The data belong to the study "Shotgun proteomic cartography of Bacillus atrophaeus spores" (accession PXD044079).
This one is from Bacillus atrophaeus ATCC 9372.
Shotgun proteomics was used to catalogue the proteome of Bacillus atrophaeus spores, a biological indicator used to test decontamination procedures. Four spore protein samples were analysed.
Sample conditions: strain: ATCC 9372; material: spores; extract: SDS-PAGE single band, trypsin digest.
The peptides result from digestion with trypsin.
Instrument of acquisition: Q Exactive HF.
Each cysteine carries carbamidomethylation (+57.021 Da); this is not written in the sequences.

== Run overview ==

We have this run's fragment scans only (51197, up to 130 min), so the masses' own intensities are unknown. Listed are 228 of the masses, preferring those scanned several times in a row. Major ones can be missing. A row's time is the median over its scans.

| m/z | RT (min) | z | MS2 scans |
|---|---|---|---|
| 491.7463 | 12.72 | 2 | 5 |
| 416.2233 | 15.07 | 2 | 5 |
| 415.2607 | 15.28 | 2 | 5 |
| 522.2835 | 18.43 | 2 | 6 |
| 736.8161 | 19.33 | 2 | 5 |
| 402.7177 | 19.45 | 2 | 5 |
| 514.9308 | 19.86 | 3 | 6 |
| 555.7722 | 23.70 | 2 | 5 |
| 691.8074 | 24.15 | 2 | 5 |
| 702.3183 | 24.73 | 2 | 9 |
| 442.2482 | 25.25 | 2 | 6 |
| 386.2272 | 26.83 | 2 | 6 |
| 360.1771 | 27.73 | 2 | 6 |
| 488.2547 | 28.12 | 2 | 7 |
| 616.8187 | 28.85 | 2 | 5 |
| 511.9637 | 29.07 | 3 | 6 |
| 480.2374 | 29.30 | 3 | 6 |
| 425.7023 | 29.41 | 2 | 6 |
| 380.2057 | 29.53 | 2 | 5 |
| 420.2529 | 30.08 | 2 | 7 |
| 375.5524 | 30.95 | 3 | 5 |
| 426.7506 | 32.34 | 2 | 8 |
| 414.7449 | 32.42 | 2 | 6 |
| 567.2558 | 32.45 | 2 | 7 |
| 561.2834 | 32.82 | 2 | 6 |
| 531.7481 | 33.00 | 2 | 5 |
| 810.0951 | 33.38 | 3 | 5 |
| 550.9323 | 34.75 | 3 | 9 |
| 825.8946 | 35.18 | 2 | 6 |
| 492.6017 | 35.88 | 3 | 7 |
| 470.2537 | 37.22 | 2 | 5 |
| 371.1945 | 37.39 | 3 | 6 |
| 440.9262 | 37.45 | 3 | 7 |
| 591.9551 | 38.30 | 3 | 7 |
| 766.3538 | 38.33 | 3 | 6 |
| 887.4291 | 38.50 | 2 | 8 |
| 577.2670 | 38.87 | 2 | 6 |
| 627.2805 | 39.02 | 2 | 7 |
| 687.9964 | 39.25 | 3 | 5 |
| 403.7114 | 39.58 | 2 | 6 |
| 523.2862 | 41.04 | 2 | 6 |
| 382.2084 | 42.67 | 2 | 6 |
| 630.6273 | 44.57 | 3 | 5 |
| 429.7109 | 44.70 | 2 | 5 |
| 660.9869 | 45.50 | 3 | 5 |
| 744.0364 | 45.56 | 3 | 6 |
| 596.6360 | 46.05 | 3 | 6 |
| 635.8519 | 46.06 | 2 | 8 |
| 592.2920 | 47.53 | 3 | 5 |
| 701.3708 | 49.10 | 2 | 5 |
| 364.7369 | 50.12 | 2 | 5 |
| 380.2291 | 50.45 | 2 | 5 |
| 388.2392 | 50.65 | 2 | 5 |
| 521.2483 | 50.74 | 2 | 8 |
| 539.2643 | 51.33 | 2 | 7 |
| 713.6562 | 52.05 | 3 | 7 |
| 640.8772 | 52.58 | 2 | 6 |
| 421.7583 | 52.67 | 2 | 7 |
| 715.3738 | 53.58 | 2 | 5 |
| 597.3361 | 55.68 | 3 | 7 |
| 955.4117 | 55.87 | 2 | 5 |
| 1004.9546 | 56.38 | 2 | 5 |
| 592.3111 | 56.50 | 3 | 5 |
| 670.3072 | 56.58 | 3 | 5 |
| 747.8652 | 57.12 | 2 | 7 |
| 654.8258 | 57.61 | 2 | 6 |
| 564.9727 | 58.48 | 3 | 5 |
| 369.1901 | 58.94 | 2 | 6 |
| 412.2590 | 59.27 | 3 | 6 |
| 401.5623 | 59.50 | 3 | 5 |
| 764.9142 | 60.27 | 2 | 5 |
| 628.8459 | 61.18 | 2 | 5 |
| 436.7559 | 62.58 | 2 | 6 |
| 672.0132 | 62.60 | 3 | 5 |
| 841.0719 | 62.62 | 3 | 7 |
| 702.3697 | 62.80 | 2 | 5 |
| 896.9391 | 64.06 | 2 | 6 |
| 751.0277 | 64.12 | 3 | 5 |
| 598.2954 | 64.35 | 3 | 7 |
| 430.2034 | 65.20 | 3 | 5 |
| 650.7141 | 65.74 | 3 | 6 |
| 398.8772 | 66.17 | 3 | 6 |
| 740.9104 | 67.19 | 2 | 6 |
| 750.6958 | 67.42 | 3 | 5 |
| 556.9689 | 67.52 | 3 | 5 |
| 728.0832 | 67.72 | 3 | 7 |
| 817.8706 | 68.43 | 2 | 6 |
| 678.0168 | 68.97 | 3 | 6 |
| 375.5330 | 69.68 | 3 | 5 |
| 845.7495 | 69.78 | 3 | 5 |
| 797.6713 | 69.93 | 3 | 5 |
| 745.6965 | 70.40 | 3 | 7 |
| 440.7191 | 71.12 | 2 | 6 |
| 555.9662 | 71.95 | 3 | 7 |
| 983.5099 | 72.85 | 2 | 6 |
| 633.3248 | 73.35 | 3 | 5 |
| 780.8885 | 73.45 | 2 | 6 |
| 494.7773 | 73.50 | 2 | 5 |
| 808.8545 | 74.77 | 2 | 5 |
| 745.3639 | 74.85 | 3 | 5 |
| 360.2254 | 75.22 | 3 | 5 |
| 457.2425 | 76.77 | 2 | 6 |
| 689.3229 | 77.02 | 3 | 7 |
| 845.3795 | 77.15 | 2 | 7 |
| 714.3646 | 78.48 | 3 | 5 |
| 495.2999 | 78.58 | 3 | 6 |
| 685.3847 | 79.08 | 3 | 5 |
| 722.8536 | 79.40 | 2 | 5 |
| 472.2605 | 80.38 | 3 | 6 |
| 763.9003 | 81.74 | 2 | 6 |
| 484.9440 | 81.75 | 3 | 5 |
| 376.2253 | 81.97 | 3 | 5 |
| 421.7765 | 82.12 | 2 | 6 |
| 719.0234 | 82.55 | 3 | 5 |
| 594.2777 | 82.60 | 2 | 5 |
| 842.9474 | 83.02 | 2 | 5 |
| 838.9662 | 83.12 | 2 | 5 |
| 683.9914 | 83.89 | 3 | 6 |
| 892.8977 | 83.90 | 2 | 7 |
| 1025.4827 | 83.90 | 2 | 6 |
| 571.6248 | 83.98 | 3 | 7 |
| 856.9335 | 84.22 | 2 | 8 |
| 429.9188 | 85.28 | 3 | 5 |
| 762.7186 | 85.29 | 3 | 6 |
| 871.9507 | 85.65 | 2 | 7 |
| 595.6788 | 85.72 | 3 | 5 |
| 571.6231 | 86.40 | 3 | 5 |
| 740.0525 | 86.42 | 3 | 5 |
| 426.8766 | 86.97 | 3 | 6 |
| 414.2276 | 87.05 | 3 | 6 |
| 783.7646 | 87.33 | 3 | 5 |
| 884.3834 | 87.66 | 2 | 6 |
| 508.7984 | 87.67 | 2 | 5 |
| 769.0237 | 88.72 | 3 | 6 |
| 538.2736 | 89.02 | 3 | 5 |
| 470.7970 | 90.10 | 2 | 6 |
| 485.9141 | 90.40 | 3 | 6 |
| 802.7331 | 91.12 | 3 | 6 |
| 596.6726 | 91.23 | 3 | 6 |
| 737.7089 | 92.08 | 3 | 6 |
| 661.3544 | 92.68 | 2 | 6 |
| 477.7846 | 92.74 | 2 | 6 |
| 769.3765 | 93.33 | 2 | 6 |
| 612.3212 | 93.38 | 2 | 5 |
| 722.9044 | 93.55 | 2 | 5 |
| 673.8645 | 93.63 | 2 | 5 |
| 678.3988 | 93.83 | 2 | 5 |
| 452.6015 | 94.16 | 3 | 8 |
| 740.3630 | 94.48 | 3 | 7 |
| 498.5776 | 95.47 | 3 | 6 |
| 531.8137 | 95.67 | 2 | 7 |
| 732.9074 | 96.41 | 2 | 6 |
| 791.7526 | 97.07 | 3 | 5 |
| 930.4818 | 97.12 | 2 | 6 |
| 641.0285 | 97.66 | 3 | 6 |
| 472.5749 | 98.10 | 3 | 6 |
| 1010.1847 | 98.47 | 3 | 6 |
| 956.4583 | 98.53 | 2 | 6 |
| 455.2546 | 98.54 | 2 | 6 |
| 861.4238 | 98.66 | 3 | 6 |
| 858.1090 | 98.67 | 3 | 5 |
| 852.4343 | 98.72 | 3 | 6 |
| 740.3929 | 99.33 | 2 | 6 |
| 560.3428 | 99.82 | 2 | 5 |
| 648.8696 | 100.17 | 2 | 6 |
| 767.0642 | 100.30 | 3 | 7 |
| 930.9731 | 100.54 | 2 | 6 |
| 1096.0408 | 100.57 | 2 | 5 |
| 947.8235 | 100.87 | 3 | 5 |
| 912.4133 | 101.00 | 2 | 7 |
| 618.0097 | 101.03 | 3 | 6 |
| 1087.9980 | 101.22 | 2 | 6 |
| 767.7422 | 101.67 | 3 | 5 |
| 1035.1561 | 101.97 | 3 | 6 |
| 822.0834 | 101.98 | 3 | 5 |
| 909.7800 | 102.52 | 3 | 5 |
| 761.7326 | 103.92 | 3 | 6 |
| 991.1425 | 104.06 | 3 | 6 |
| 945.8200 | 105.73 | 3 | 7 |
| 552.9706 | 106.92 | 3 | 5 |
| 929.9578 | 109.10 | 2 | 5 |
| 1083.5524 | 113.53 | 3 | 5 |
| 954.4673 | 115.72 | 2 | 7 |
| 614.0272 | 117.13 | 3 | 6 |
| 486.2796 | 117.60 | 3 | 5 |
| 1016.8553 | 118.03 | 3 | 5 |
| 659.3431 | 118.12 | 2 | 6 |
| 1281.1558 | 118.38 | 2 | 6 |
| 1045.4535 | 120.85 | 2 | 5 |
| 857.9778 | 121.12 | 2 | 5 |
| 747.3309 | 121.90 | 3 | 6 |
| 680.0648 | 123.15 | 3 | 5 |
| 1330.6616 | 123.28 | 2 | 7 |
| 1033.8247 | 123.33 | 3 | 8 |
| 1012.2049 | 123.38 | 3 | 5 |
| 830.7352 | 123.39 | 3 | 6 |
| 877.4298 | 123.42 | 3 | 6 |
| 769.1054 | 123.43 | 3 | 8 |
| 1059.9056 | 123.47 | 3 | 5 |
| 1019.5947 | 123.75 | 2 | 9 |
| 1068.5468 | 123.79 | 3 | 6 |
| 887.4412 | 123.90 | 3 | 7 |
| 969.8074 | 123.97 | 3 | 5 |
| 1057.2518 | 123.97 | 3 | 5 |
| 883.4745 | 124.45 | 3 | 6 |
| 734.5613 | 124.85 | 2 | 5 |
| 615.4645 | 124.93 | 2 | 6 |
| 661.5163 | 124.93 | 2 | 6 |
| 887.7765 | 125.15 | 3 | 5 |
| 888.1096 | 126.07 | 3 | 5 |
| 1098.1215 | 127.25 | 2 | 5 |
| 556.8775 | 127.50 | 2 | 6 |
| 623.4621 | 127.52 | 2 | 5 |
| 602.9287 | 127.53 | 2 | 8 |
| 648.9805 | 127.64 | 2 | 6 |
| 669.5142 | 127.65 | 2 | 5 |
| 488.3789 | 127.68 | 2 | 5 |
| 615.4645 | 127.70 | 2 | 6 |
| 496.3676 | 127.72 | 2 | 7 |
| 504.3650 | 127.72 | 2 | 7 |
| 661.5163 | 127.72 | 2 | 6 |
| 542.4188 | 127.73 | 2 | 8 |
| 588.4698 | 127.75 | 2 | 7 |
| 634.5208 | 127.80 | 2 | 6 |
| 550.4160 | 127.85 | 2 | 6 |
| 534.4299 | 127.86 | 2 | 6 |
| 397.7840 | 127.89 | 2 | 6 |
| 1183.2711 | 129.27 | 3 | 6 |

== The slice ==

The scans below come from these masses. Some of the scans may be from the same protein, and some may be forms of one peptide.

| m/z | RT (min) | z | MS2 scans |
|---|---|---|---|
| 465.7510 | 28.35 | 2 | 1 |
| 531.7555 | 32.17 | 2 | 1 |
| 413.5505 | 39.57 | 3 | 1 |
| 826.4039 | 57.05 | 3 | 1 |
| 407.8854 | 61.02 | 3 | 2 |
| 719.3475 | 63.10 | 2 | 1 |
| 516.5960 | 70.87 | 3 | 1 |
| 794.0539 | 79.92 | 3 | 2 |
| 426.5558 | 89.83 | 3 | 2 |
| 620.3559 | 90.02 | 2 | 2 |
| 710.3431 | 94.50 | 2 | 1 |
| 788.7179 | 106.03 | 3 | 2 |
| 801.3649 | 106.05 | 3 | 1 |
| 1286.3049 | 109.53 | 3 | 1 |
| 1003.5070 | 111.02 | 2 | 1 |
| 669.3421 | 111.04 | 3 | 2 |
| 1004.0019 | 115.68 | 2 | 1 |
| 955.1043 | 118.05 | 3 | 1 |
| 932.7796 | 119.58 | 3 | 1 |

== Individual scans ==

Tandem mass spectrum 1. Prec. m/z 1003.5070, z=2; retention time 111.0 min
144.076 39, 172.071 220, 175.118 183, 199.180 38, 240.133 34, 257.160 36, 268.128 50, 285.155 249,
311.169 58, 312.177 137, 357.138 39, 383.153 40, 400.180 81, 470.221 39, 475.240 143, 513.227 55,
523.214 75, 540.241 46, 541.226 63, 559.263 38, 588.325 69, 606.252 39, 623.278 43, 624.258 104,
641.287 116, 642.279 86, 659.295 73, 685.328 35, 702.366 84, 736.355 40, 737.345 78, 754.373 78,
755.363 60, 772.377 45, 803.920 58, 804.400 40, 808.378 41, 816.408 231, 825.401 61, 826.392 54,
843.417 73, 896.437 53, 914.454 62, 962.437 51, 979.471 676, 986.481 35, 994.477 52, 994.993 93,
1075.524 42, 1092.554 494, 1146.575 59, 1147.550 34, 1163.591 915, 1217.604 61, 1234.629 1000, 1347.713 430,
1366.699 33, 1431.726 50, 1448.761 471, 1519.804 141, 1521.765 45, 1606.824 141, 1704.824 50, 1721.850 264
Interpreted peaks:
- 175.12: y1
- 312.18: y2
- 475.24: y3
- 588.33: y4
- 702.37: y5
- 816.41: y6
- 979.47: y7
- 1092.55: y8
- 1163.59: y9
- 1234.63: y10
- 1347.71: y11
- 1448.76: y12
- 1519.80: y13
- 1606.82: y14
- 803.92: y14++
- 1721.85: y15
- 172.07: b2
- 285.16: b3
- 400.18: b4
- 659.30: b7
- 772.38: b8
- 843.42: b9
- 914.45: b10
- 962.44: y7-NH3
- 1075.52: y8-NH3
- 1146.58: y9-NH3
- 1217.60: y10-NH3
- 1431.73: y12-NH3
- 1704.82: y15-NH3
- 268.13: b3-NH3
- 383.15: b4-NH3
- 540.24: b6-H2O
- 541.23: b6-NH3
- 641.29: b7-H2O
- 754.37: b8-H2O
- 825.40: b9-H2O
- 826.39: b9-NH3
- 896.44: b10-H2O
- 144.08: a2
- 257.16: a3
- 994.99: precursor-NH3++
Candidate sequences:
#1 NGIDSATLAAIYNNLYHR (prob. 0.99)
Source protein: L-lysine N6-monooxygenase MbtG (BATR1942_02540, A0ABM5LUN7)

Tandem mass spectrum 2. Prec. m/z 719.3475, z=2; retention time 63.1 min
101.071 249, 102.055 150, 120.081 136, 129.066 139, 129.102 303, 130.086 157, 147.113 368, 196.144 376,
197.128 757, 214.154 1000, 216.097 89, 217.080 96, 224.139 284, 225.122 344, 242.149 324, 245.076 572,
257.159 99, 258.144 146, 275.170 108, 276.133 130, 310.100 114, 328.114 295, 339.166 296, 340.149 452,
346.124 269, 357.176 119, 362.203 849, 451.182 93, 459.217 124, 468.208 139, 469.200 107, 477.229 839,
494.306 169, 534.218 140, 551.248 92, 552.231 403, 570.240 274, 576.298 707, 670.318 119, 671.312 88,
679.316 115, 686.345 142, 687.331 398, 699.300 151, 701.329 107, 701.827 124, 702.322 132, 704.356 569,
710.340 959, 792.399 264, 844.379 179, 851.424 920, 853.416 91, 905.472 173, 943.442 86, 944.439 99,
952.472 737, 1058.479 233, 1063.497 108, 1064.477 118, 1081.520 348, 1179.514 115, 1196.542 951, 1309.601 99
Interpreted peaks:
- 147.11: y1
- 275.17: y2
- 362.20: y3
- 477.23: y4
- 576.30: y5
- 704.36: y6
- 851.42: y7
- 952.47: y8
- 1081.52: y9
- 1196.54: y10
- 242.15: b2
- 357.18: b3
- 129.10: y1-H2O
- 130.09: y1-NH3
- 257.16: y2-H2O
- 258.14: y2-NH3
- 459.22: y4-H2O
- 686.35: y6-H2O
- 687.33: y6-NH3
- 1063.50: y9-H2O
- 1179.51: y10-NH3
- 224.14: b2-H2O
- 225.12: b2-NH3
- 339.17: b3-H2O
- 340.15: b3-NH3
- 468.21: b4-H2O
- 570.24: b5-NH3
- 844.38: b7-H2O
- 943.44: b8-H2O
- 944.44: b8-NH3
- 1058.48: b9-H2O
- 101.07: a1
- 214.15: a2
- 710.34: precursor-H2O++
- 216.10: int(SQ)
- 217.08: int(DE-CO)
- 245.08: int(DE)
- 276.13: int(FQ)
- 328.11: int(DET-H2O)
- 346.12: int(DET)
- 102.06: immonium E
- 120.08: immonium F
Candidate sequences:
#1 QLDETFQVDSQK (prob. 0.99)
Source protein: L-lysine N6-monooxygenase MbtG (BATR1942_02540, A0ABM5LUN7)

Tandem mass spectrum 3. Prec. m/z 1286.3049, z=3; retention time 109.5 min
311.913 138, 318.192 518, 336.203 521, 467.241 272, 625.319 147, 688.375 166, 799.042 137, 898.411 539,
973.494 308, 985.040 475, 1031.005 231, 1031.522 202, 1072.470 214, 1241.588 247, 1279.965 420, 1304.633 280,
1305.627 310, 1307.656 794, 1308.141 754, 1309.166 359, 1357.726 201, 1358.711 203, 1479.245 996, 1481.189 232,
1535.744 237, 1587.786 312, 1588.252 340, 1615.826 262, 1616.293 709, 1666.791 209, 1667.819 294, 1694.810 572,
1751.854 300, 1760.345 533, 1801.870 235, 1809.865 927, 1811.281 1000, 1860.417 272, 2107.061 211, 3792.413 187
Interpreted peaks:
- 1304.63: y10
- 973.49: y15++
- 1031.01: y16++
- 1307.66: y21++
- 1479.25: y24++
- 1615.83: y27++
- 1694.81: y29++
- 1760.35: y30++
- 1809.87: y31++
- 336.20: b3
- 467.24: b4
- 625.32: b6
- 898.41: b9
- 1241.59: b12
- 1751.85: y30-NH3++
- 318.19: b3-H2O
- 1279.97: precursor-NH3+++
- 1305.63: y10 isotope
Candidate sequences:
#1 HVVMGTGSEPFVPVELDDELRKDTIYSPEYLYR selected as M+2 (prob. 0.90)
Source protein: L-lysine N6-monooxygenase MbtG (BATR1942_02540, A0ABM5LUN7)

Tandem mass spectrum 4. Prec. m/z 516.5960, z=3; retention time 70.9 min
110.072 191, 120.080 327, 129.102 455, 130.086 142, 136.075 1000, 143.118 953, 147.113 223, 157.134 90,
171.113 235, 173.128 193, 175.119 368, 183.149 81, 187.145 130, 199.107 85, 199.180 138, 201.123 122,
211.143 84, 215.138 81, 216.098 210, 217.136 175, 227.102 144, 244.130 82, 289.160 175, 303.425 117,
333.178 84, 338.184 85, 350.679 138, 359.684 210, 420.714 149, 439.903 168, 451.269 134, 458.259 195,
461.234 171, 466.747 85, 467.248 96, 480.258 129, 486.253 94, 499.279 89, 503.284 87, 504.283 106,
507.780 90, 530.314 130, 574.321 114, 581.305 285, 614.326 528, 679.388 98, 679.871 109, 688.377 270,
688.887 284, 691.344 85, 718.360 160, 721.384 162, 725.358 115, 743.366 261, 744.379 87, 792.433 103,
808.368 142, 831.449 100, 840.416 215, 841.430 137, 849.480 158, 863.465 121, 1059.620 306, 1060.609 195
Interpreted peaks:
- 175.12: y1
- 338.18: y2
- 451.27: y3
- 614.33: y4
- 743.37: y5
- 840.42: y6
- 420.71: y6++
- 244.13: b2
- 458.26: b4
- 725.36: y5-H2O
- 227.10: b2-NH3
- 461.23: int(IYSP)
- 136.08: immonium Y
Candidate sequences:
#1 KDTIYSPEYLYR (prob. 0.99)
Source protein: L-lysine N6-monooxygenase MbtG (BATR1942_02540, A0ABM5LUN7)

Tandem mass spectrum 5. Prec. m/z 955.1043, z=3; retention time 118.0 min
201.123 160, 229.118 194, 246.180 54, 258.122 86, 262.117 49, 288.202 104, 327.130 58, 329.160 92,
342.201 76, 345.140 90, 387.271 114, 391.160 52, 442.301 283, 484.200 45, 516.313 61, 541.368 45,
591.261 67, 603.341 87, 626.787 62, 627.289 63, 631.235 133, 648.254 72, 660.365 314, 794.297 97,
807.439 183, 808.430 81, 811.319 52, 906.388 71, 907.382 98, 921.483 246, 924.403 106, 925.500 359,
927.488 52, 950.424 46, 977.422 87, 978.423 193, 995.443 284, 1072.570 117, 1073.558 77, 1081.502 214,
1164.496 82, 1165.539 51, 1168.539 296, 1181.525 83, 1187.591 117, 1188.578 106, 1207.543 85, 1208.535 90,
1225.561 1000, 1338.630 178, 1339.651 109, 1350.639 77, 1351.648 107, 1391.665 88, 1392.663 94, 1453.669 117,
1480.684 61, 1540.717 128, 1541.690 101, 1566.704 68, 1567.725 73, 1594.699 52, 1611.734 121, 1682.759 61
Interpreted peaks:
- 288.20: y2
- 387.27: y3
- 516.31: y4
- 603.34: y5
- 660.37: y6
- 807.44: y7
- 921.48: y8
- 1081.50: y9
- 1168.54: y10
- 1225.56: y11
- 1338.63: y12
- 1453.67: y13
- 1540.72: y14
- 1611.73: y15
- 1682.76: y16
- 648.25: b5
- 811.32: b6
- 924.40: b7
- 995.44: b8
- 1181.53: b9
- 1207.54: y11-H2O
- 1208.54: y11-NH3
- 1594.70: y15-NH3
- 631.24: b5-NH3
- 794.30: b6-NH3
- 906.39: b7-H2O
- 907.38: b7-NH3
- 977.42: b8-H2O
- 978.42: b8-NH3
- 1164.50: b9-NH3
- 258.12: int(AW)
- 262.12: int(FN)
- 329.16: int(AWA)
- 345.14: int(AASD)
- 391.16: int(EFN)
Candidate sequences:
#1 QEFNEYLAWAASDIGSCNFGSEVIR (prob. 0.99)
Source protein: L-lysine N6-monooxygenase MbtG (BATR1942_02540, A0ABM5LUN7)
Looks chimeric with: DLLSEYDFPGDDVPVVK [z=2] - b2 229.12, y2 246.18, b3 342.20, y4 442.30, y5 541.37, y9 925.50, y10 1072.57, y11 1187.59

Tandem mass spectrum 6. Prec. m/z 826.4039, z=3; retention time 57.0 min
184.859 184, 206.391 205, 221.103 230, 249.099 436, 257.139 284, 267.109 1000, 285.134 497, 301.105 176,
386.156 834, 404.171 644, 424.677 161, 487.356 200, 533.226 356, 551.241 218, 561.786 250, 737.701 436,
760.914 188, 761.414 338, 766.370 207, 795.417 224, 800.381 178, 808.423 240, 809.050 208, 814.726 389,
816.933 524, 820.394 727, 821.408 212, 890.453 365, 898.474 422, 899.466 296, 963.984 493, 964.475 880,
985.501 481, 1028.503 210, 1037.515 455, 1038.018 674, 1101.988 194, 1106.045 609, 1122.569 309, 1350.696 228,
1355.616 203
Interpreted peaks:
- 761.41: y8
- 898.47: y9
- 985.50: y10
- 1122.57: y11
- 561.79: y11++
- 1350.70: y13
- 890.45: y17++
- 963.98: y18++
- 1037.52: y19++
- 1106.05: y20++
- 737.70: y20+++
- 267.11: b2
- 404.17: b3
- 551.24: b4
- 1355.62: b11
- 1028.50: y19-H2O++
- 249.10: b2-H2O
- 386.16: b3-H2O
- 533.23: b4-H2O
- 820.39: precursor-H2O+++
- 257.14: int(HF-CO)
- 285.13: int(HF)
- 1038.02: y19++ isotope
Candidate sequences:
#1 EHHFFTLTNLDHSHGTGATNLK (prob. 0.90)
Source protein: L-lysine N6-monooxygenase MbtG (BATR1942_02540, A0ABM5LUN7)

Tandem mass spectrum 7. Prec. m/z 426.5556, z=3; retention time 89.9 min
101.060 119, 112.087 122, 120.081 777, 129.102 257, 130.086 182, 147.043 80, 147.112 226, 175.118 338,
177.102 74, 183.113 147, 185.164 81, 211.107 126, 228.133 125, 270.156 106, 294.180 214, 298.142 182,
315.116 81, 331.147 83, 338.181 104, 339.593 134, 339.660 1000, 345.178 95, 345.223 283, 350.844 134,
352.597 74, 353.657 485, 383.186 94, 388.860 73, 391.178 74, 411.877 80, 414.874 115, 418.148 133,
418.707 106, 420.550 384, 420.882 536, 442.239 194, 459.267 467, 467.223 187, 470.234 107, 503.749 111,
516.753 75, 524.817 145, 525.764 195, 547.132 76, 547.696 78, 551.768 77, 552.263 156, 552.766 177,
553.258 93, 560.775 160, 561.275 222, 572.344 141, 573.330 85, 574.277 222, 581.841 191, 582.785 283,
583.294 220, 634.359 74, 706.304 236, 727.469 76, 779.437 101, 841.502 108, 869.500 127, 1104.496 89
Interpreted peaks:
- 175.12: y1
- 345.22: y3
- 459.27: y4
- 572.34: y5
- 525.76: y9++
- 350.84: y9+++
- 582.79: y10++
- 388.86: y10+++
- 228.13: b2
- 706.30: b6
- 442.24: y4-NH3
- 516.75: y9-H2O++
- 574.28: y10-NH3++
- 211.11: b2-NH3
- 420.55: precursor-H2O+++
- 420.88: precursor-NH3+++
- 112.09: immonium R-NH3
Candidate sequences:
#1 LNTLPELNGLR + a calcium ion in place of two protons (+37.947 Da) (site open) (prob. 0.90)
Source protein: L-lysine N6-monooxygenase MbtG (BATR1942_02540, A0ABM5LUN7)

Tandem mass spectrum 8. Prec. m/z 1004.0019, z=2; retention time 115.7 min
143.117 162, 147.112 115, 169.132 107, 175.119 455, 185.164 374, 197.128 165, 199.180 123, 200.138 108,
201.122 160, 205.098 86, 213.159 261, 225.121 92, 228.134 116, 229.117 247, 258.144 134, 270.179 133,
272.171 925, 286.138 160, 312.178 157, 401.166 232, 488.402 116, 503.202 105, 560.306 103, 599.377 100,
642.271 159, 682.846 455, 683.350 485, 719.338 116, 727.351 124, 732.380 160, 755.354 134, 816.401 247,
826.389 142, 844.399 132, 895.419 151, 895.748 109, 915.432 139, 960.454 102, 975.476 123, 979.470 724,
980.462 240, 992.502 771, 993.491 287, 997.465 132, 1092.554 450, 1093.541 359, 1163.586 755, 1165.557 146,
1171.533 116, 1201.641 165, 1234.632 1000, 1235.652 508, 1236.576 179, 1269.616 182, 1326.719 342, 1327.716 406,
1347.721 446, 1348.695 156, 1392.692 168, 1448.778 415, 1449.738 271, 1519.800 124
Compared with scan 1, this peptide measures about 0.99 Da heavier. Shared peaks include scan 1's y6, y7, y8, y9, y10, y11, y12 and y13. Shifted by that mass: scan 1's b3 to 286.14, b4 to 401.17, b9 to 844.40, b10 to 915.43.
Interpreted peaks:
- 175.12: y1
- 312.18: y2
- 816.40: y6
- 979.47: y7
- 1092.55: y8
- 1163.59: y9
- 1234.63: y10
- 1347.72: y11
- 1448.78: y12
- 1519.80: y13
- 286.14: b3
- 401.17: b4
- 844.40: b9
- 915.43: b10
- 642.27: b7-H2O
- 755.35: b8-H2O
- 826.39: b9-H2O
- 258.14: a3
Candidate sequences:
#1 N(+0.98)GIDSATLAAIYNNLYHR (prob. 0.95)
Source protein: L-lysine N6-monooxygenase MbtG (BATR1942_02540, A0ABM5LUN7)

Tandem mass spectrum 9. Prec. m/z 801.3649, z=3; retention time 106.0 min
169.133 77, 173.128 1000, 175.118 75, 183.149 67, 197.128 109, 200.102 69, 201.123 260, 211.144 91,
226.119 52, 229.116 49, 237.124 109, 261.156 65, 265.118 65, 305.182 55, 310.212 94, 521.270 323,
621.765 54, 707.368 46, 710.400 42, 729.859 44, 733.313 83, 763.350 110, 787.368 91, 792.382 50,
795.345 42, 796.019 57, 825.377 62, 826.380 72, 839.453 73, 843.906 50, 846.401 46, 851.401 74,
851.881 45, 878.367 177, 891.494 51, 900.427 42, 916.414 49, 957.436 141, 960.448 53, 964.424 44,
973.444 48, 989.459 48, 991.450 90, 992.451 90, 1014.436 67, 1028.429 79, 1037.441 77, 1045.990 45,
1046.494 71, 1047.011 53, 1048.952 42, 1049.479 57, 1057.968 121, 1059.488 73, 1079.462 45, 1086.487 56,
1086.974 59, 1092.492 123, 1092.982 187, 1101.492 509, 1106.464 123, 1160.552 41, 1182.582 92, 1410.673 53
Interpreted peaks:
- 1160.55: y10
- 957.44: y16++
- 1057.97: y19++
- 1101.49: y20++
- 201.12: b2
- 1014.44: b19++
- 992.45: y17-NH3++
- 1048.95: y19-H2O++
- 1092.49: y20-H2O++
- 1092.98: y20-NH3++
- 173.13: a2
- 229.12: int(VE)
Candidate sequences:
#1 SISGGSPDVYIQSMSELTHVEK and a calcium ion in place of two protons (+37.947 Da), position not fixed by the fragments (prob. 0.40)
Source protein: L-lysine N6-monooxygenase MbtG (BATR1942_02540, A0ABM5LUN7), if the peptide is right

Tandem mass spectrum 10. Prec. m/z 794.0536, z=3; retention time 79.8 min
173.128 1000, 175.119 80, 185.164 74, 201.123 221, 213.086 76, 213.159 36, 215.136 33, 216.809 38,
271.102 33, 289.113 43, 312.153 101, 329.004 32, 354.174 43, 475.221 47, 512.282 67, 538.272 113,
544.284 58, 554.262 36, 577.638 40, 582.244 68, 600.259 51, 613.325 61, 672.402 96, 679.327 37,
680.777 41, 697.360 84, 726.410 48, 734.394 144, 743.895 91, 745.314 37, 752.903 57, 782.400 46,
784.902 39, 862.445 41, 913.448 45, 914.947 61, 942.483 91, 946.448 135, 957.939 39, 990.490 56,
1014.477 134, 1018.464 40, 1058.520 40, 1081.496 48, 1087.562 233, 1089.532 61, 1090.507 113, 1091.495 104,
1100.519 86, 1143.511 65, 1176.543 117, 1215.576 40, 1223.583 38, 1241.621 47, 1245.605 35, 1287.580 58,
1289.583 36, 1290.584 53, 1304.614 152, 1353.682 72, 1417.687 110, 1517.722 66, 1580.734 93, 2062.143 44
Interpreted peaks:
- 512.28: y4
- 613.33: y5
- 726.41: y6
- 942.48: y8
- 1089.53: y9
- 1176.54: y10
- 1304.61: y11
- 1417.69: y12
- 1580.73: y13
- 946.45: y16++
- 1018.46: y18++
- 1090.51: y20++
- 201.12: b2
- 1287.58: y11-NH3
- 1081.50: y20-H2O++
- 1058.52: b11-H2O
- 173.13: a2
- 213.09: int(PD)
- 215.14: int(LT)
- 289.11: int(SGGS)
- 312.15: int(PDV)
Candidate sequences:
#1 SISGGSPDVYIQSM(+15.99)SELTHVEK (prob. 0.99)
Source protein: L-lysine N6-monooxygenase MbtG (BATR1942_02540, A0ABM5LUN7)

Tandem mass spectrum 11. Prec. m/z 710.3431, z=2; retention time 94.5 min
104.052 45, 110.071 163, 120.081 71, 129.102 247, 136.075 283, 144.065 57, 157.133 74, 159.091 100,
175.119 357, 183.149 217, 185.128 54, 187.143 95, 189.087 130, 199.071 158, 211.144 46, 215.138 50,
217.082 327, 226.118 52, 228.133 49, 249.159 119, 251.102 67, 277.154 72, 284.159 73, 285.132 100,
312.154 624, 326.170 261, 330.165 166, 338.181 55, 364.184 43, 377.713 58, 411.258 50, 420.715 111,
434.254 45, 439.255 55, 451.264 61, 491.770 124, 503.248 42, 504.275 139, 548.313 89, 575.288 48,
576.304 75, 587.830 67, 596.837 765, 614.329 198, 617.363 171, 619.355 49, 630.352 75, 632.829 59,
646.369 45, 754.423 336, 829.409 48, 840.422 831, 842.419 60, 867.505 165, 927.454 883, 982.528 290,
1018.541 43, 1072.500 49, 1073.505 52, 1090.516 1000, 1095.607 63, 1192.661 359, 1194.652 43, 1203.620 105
Compared with scan 4, the neutral mass is about 128.09 Da lighter. Shared peaks include scan 4's y1, y2, y3, y4, y6 and y6++. Shifted by that mass: scan 4's b4 to 330.17 (b3 here).
Interpreted peaks:
- 175.12: y1
- 338.18: y2
- 451.26: y3
- 614.33: y4
- 840.42: y6
- 420.72: y6++
- 927.45: y7
- 1090.52: y8
- 217.08: b2
- 330.17: b3
- 1072.50: y8-H2O
- 199.07: b2-H2O
- 312.15: b3-H2O
- 189.09: a2
- 187.14: int(TI-CO)
- 215.14: int(TI)
- 249.16: int(IY-CO)
- 251.10: int(YS)
- 277.15: int(IY)
- 364.18: int(IYS)
- 503.25: int(PEYL)
- 136.08: immonium Y
- 1073.51: y8-H2O isotope
Candidate sequences:
#1 DTIYSPEYLYR (prob. 0.99)
Source protein: L-lysine N6-monooxygenase MbtG (BATR1942_02540, A0ABM5LUN7)
Looks chimeric with: AGVPIDIHLTLDR [z=2] - b3 228.13, y4 504.28, y5 617.36, y6 754.42, y7 867.51, y8 982.53, y9 1095.61, y10 1192.66

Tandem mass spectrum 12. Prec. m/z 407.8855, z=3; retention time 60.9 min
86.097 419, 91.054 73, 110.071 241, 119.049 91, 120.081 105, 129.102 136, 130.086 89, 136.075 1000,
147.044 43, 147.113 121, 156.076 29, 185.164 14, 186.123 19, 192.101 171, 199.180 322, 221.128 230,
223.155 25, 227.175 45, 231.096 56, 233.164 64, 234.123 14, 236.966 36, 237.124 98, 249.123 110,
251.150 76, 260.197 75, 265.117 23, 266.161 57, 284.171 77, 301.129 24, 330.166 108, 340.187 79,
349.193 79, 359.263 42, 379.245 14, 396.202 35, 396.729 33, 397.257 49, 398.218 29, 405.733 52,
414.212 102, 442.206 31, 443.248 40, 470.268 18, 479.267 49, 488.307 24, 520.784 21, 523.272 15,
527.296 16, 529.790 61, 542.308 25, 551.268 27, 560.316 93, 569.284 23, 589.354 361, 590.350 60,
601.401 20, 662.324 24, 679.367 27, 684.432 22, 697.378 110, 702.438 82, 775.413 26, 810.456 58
Interpreted peaks:
- 147.11: y1
- 284.17: y2
- 397.26: y3
- 560.32: y4
- 697.38: y5
- 349.19: y5++
- 810.46: y6
- 405.73: y6++
- 479.27: y7++
- 529.79: y8++
- 265.12: b2
- 662.32: b5
- 129.10: y1-H2O
- 130.09: y1-NH3
- 266.16: y2-H2O
- 379.25: y3-H2O
- 542.31: y4-H2O
- 520.78: y8-H2O++
- 237.12: a2
- 221.13: int(TF-CO)
- 223.16: int(LH-CO)
- 249.12: int(TF)
- 251.15: int(LH)
- 301.13: int(HY)
- 398.22: int(FLH)
- 414.21: int(LHY)
- 527.30: int(LHYL)
- 551.27: int(HYLH)
- 86.10: immonium L/I
- 110.07: immonium H
- 120.08: immonium F
- 136.08: immonium Y
Candidate sequences:
#1 YTFLHYLHK (prob. 0.99)
Source protein: L-lysine N6-monooxygenase MbtG (BATR1942_02540, A0ABM5LUN7)
Looks chimeric with: LITEVIK [z=2] - b2 227.18, y2 260.20, y3 359.26, y4 488.31, y5 589.35, y6 702.44

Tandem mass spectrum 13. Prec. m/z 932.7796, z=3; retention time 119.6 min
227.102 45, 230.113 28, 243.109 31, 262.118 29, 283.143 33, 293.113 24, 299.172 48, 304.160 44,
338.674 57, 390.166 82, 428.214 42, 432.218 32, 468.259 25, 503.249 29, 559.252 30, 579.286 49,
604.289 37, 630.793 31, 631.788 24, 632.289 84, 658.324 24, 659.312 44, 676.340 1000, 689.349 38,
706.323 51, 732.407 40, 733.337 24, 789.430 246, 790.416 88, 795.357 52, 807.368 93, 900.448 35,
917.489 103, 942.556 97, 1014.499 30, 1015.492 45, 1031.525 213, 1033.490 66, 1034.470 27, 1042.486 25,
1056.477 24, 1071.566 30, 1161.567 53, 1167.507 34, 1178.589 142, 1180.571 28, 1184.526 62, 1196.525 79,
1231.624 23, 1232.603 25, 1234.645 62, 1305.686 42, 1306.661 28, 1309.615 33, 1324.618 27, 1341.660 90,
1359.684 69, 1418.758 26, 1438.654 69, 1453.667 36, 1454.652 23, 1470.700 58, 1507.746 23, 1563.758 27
Interpreted peaks:
- 304.16: y2
- 432.22: y3
- 579.29: y4
- 676.34: y5
- 338.67: y5++
- 789.43: y6
- 917.49: y7
- 1031.53: y8
- 1178.59: y9
- 1341.66: y10
- 1470.70: y11
- 299.17: b3
- 428.21: b4
- 559.25: b5
- 706.32: b6
- 807.37: b7
- 1454.65: b12
- 658.32: y5-H2O
- 659.31: y5-NH3
- 900.45: y7-NH3
- 1014.50: y8-NH3
- 1161.57: y9-NH3
- 1324.62: y10-NH3
- 1453.67: y11-NH3
- 243.11: int(NQ)
- 262.12: int(FN)
- 293.11: int(EY)
Candidate sequences:
#1 LGQEMFTP(+15.99)EYIEYFNQLPFQER selected as M+1 (prob. 0.85)
Source protein: L-lysine N6-monooxygenase MbtG (BATR1942_02540, A0ABM5LUN7)

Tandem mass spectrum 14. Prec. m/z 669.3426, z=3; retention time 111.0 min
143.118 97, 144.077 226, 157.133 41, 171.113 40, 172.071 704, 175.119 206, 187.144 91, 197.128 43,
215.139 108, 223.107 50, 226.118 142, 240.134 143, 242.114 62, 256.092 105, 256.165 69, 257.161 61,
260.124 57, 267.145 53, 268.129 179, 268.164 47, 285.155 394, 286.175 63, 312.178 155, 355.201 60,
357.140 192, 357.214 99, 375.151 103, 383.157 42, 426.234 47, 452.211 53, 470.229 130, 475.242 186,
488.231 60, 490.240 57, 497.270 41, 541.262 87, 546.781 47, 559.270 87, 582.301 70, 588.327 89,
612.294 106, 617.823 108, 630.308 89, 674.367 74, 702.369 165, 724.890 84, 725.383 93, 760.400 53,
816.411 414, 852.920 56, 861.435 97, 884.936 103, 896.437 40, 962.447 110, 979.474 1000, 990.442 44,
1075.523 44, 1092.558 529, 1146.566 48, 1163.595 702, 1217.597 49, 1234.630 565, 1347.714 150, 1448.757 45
Same neutral mass as scan 1, in a different charge state and at about the same time. The peaks in common include scan 1's y5, y6, y7, y8, y9, y10, y11 and y12.
Interpreted peaks:
- 175.12: y1
- 312.18: y2
- 475.24: y3
- 588.33: y4
- 702.37: y5
- 816.41: y6
- 979.47: y7
- 490.24: y7++
- 1092.56: y8
- 546.78: y8++
- 1163.60: y9
- 582.30: y9++
- 1234.63: y10
- 617.82: y10++
- 1347.71: y11
- 674.37: y11++
- 1448.76: y12
- 724.89: y12++
- 760.40: y13++
- 861.44: y15++
- 172.07: b2
- 285.16: b3
- 962.45: y7-NH3
- 1075.52: y8-NH3
- 1146.57: y9-NH3
- 1217.60: y10-NH3
- 852.92: y15-NH3++
- 267.15: b3-H2O
- 268.13: b3-NH3
- 383.16: b4-NH3
- 144.08: a2
- 257.16: a3
- 143.12: int(GI-CO)
- 171.11: int(GI)
- 187.14: int(TL-CO)
- 197.13: int(TL-H2O)
- 215.14: int(TL)
- 242.11: int(SAT-H2O)
- 256.17: int(LAA)
- 260.12: int(SAT)
- 268.16: int(ATL-H2O)
- 286.18: int(ATL)
- 357.21: int(ATLA)
- 375.15: int(DSAT)
Candidate sequences:
#1 NGIDSATLAAIYNNLYHR (prob. 0.99)
Source protein: L-lysine N6-monooxygenase MbtG (BATR1942_02540, A0ABM5LUN7)

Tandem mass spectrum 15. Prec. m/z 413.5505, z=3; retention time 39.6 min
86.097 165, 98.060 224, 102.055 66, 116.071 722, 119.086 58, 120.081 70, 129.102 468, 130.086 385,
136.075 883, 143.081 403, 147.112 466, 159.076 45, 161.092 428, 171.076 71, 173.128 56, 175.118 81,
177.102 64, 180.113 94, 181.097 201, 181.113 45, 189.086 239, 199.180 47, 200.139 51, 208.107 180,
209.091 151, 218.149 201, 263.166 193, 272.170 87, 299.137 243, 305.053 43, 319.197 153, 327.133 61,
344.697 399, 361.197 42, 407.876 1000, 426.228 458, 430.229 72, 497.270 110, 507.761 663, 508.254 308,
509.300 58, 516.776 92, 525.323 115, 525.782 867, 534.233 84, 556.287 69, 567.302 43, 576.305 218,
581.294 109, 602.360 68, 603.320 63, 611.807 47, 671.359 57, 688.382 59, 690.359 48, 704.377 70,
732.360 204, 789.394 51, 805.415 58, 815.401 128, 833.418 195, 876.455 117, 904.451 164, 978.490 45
Interpreted peaks:
- 147.11: y1
- 218.15: y2
- 319.20: y3
- 690.36: y6
- 497.27: y8++
- 525.78: y9++
- 576.31: y10++
- 189.09: b2
- 129.10: y1-H2O
- 130.09: y1-NH3
- 200.14: y2-H2O
- 430.23: y4-H2O
- 516.78: y9-H2O++
- 567.30: y10-H2O++
- 171.08: b2-H2O
- 161.09: a2
- 407.88: precursor-NH3+++
- 361.20: int(GFR)
- 86.10: immonium L/I
- 102.06: immonium E
- 120.08: immonium F
Candidate sequences:
#1 STGFRELETAK (prob. 0.99)
Source protein: L-lysine N6-monooxygenase MbtG (BATR1942_02540, A0ABM5LUN7)

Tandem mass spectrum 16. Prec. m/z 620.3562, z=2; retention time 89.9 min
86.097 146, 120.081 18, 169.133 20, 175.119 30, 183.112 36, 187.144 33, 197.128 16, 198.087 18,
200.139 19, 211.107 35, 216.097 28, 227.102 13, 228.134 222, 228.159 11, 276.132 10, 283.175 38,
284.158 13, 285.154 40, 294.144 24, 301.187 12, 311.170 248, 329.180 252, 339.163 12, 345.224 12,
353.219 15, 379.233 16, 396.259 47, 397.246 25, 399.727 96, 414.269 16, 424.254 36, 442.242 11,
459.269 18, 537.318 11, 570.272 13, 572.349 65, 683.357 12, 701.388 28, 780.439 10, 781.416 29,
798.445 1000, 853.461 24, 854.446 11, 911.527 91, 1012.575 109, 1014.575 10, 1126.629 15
Against scan 7, the neutral mass is about 37.95 Da lighter. The peaks in common include that scan's b2, y1, y3, y4 and y5.
Interpreted peaks:
- 175.12: y1
- 345.22: y3
- 459.27: y4
- 572.35: y5
- 701.39: y6
- 798.45: y7
- 399.73: y7++
- 911.53: y8
- 1012.58: y9
- 228.13: b2
- 329.18: b3
- 442.24: y4-NH3
- 780.44: y7-H2O
- 781.42: y7-NH3
- 211.11: b2-NH3
- 311.17: b3-H2O
- 424.25: b4-H2O
- 200.14: a2
- 301.19: a3
- 198.09: int(NT-H2O)
- 216.10: int(NT)
- 227.10: int(PE)
- 285.15: int(LNG)
- 86.10: immonium L/I
Candidate sequences:
#1 LNTLPELNGLR (prob. 0.99)
Source protein: L-lysine N6-monooxygenase MbtG (BATR1942_02540, A0ABM5LUN7)

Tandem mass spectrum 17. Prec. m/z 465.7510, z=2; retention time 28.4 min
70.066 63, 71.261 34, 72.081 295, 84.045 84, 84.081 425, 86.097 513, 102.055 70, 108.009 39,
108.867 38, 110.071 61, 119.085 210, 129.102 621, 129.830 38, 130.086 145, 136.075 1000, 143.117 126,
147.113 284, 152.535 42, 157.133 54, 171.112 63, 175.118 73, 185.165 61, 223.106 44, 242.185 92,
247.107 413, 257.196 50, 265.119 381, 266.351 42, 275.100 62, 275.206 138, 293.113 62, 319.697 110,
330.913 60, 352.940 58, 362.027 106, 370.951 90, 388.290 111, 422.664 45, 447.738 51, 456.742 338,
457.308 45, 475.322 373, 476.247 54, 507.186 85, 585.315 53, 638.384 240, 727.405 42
Interpreted peaks:
- 147.11: y1
- 275.21: y2
- 388.29: y3
- 475.32: y4
- 638.38: y5
- 319.70: y5++
- 293.11: b2
- 129.10: y1-H2O
- 130.09: y1-NH3
- 257.20: y2-H2O
- 457.31: y4-H2O
- 275.10: b2-H2O
- 102.06: a1
- 265.12: a2
- 456.74: precursor-H2O++
- 242.19: int(LK)
- 84.05: immonium E-H2O
- 84.08: immonium K-NH3
- 86.10: immonium L/I
- 136.08: immonium Y
Candidate sequences:
#1 EYYSLKK (prob. 0.99)
Source protein: L-lysine N6-monooxygenase MbtG (BATR1942_02540, A0ABM5LUN7)

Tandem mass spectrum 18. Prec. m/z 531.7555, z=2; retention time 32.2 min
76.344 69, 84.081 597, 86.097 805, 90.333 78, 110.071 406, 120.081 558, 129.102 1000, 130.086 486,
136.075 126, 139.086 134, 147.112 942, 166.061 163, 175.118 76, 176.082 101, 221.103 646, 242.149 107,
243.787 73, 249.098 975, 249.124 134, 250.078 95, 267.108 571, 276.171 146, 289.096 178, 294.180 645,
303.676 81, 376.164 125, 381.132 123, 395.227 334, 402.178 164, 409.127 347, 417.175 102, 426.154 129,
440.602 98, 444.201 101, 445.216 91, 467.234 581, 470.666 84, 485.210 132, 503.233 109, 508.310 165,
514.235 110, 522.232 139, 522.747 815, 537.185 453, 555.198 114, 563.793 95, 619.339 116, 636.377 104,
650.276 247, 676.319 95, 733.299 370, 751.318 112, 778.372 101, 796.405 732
Interpreted peaks:
- 147.11: y1
- 294.18: y2
- 395.23: y3
- 508.31: y4
- 636.38: y5
- 796.41: y6
- 467.23: y7++
- 267.11: b2
- 555.20: b4
- 129.10: y1-H2O
- 130.09: y1-NH3
- 276.17: y2-H2O
- 619.34: y5-NH3
- 249.10: b2-H2O
- 409.13: b3-H2O
- 537.19: b4-H2O
- 650.28: b5-H2O
- 751.32: b6-H2O
- 376.16: b6-H2O++
- 522.75: precursor-H2O++
- 242.15: int(QL)
- 249.12: int(TF)
- 289.10: int(CQ)
- 402.18: int(CQL)
- 426.15: int(HCQ)
- 84.08: immonium K-NH3
- 86.10: immonium L/I
- 110.07: immonium H
- 120.08: immonium F
Candidate sequences:
#1 EHCQLTFK (prob. 0.99)
Source protein: L-lysine N6-monooxygenase MbtG (BATR1942_02540, A0ABM5LUN7)

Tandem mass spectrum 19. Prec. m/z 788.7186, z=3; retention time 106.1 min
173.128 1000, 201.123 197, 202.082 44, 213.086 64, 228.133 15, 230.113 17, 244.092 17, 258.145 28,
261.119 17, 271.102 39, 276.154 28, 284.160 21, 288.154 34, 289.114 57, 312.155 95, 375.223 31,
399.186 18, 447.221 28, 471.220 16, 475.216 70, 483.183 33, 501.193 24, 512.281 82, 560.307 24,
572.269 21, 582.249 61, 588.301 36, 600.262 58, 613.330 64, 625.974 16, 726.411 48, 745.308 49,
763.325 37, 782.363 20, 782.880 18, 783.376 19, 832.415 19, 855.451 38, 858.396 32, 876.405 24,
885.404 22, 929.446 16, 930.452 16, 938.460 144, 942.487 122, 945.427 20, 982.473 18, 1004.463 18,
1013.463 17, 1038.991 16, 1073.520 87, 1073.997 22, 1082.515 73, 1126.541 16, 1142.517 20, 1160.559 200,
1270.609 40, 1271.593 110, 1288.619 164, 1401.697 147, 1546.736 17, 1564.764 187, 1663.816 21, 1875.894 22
Against scan 10, this peptide measures about 16.00 Da lighter. Recurring here: that scan's b2, y4, y5, y6 and y8. Shifted by that mass, divided by the ion's charge: that scan's y9 to 1073.52, y10 to 1160.56, y11 to 1288.62, y12 to 1401.70, y16++ to 938.46.
Interpreted peaks:
- 276.15: y2
- 375.22: y3
- 512.28: y4
- 613.33: y5
- 726.41: y6
- 855.45: y7
- 942.49: y8
- 1073.52: y9
- 1160.56: y10
- 1288.62: y11
- 1401.70: y12
- 1564.76: y13
- 782.88: y13++
- 1663.82: y14
- 832.42: y14++
- 1875.89: y16
- 938.46: y16++
- 1038.99: y19++
- 1082.52: y20++
- 201.12: b2
- 288.15: b3
- 258.15: y2-H2O
- 572.27: y10-NH3++
- 1270.61: y11-H2O
- 1271.59: y11-NH3
- 1546.74: y13-H2O
- 929.45: y16-H2O++
- 1074.00: y20-NH3++
- 471.22: b6-H2O
- 782.36: b9-H2O
- 945.43: b10-H2O
- 173.13: a2
- 202.08: int(SGG)
- 213.09: int(PD)
- 289.11: int(SGGS)
- 312.16: int(PDV)
- 399.19: int(SPDV)
- 475.22: int(PDVY)
- 588.30: int(PDVYI)
- 783.38: y13++ isotope
Candidate sequences:
#1 SISGGSPDVYIQSMSELTHVEK (prob. 0.99)
Source protein: L-lysine N6-monooxygenase MbtG (BATR1942_02540, A0ABM5LUN7)

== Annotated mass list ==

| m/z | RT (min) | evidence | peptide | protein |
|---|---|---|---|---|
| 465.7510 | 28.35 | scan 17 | EYYSLKK | L-lysine N6-monooxygenase MbtG (A0ABM5LUN7) |
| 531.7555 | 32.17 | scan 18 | EHCQLTFK | L-lysine N6-monooxygenase MbtG (A0ABM5LUN7) |
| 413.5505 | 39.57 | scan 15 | STGFRELETAK | L-lysine N6-monooxygenase MbtG (A0ABM5LUN7) |
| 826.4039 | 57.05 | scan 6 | EHHFFTLTNLDHSHGTGATNLK | L-lysine N6-monooxygenase MbtG (A0ABM5LUN7) |
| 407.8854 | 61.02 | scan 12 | YTFLHYLHK | L-lysine N6-monooxygenase MbtG (A0ABM5LUN7) |
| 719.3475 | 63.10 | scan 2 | QLDETFQVDSQK | L-lysine N6-monooxygenase MbtG (A0ABM5LUN7) |
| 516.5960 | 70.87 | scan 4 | KDTIYSPEYLYR | L-lysine N6-monooxygenase MbtG (A0ABM5LUN7) |
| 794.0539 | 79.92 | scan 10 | SISGGSPDVYIQSM(+15.99)SELTHVEK | L-lysine N6-monooxygenase MbtG (A0ABM5LUN7) |
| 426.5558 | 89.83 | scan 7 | LNTLPELNGLR plus a calcium ion in place of two protons (+37.947 Da), site not determined | L-lysine N6-monooxygenase MbtG (A0ABM5LUN7) |
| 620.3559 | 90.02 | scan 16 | LNTLPELNGLR | L-lysine N6-monooxygenase MbtG (A0ABM5LUN7) |
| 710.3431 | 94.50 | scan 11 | DTIYSPEYLYR | L-lysine N6-monooxygenase MbtG (A0ABM5LUN7) |
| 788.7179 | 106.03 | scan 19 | SISGGSPDVYIQSMSELTHVEK | L-lysine N6-monooxygenase MbtG (A0ABM5LUN7) |
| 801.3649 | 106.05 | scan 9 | SISGGSPDVYIQSMSELTHVEK with a calcium ion in place of two protons (+37.947 Da) (unlocalised) (only a guess) | L-lysine N6-monooxygenase MbtG (A0ABM5LUN7), if the peptide is right |
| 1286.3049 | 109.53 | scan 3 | HVVMGTGSEPFVPVELDDELRKDTIYSPEYLYR selected as M+2 | L-lysine N6-monooxygenase MbtG (A0ABM5LUN7) |
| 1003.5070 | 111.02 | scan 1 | NGIDSATLAAIYNNLYHR | L-lysine N6-monooxygenase MbtG (A0ABM5LUN7) |
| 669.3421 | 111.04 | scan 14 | NGIDSATLAAIYNNLYHR | L-lysine N6-monooxygenase MbtG (A0ABM5LUN7) |
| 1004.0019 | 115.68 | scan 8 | N(+0.98)GIDSATLAAIYNNLYHR | L-lysine N6-monooxygenase MbtG (A0ABM5LUN7) |
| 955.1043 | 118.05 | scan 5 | QEFNEYLAWAASDIGSCNFGSEVIR | L-lysine N6-monooxygenase MbtG (A0ABM5LUN7) |
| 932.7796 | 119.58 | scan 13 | LGQEMFTP(+15.99)EYIEYFNQLPFQER selected as M+1 | L-lysine N6-monooxygenase MbtG (A0ABM5LUN7) |

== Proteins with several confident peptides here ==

- Scans 1, 2, 3, 4, 5, 6, 7, 8, 10, 11, 12, 13, 14, 15, 16, 17, 18 and 19: 14 peptides of L-lysine N6-monooxygenase MbtG (BATR1942_02540, A0ABM5LUN7). These scans cover residues 68-76, 94-118, 145-177, 220-303, 306-313, 316-327, 372-393 and 410-416 of its 429 residues. Scan 9 may belong here too.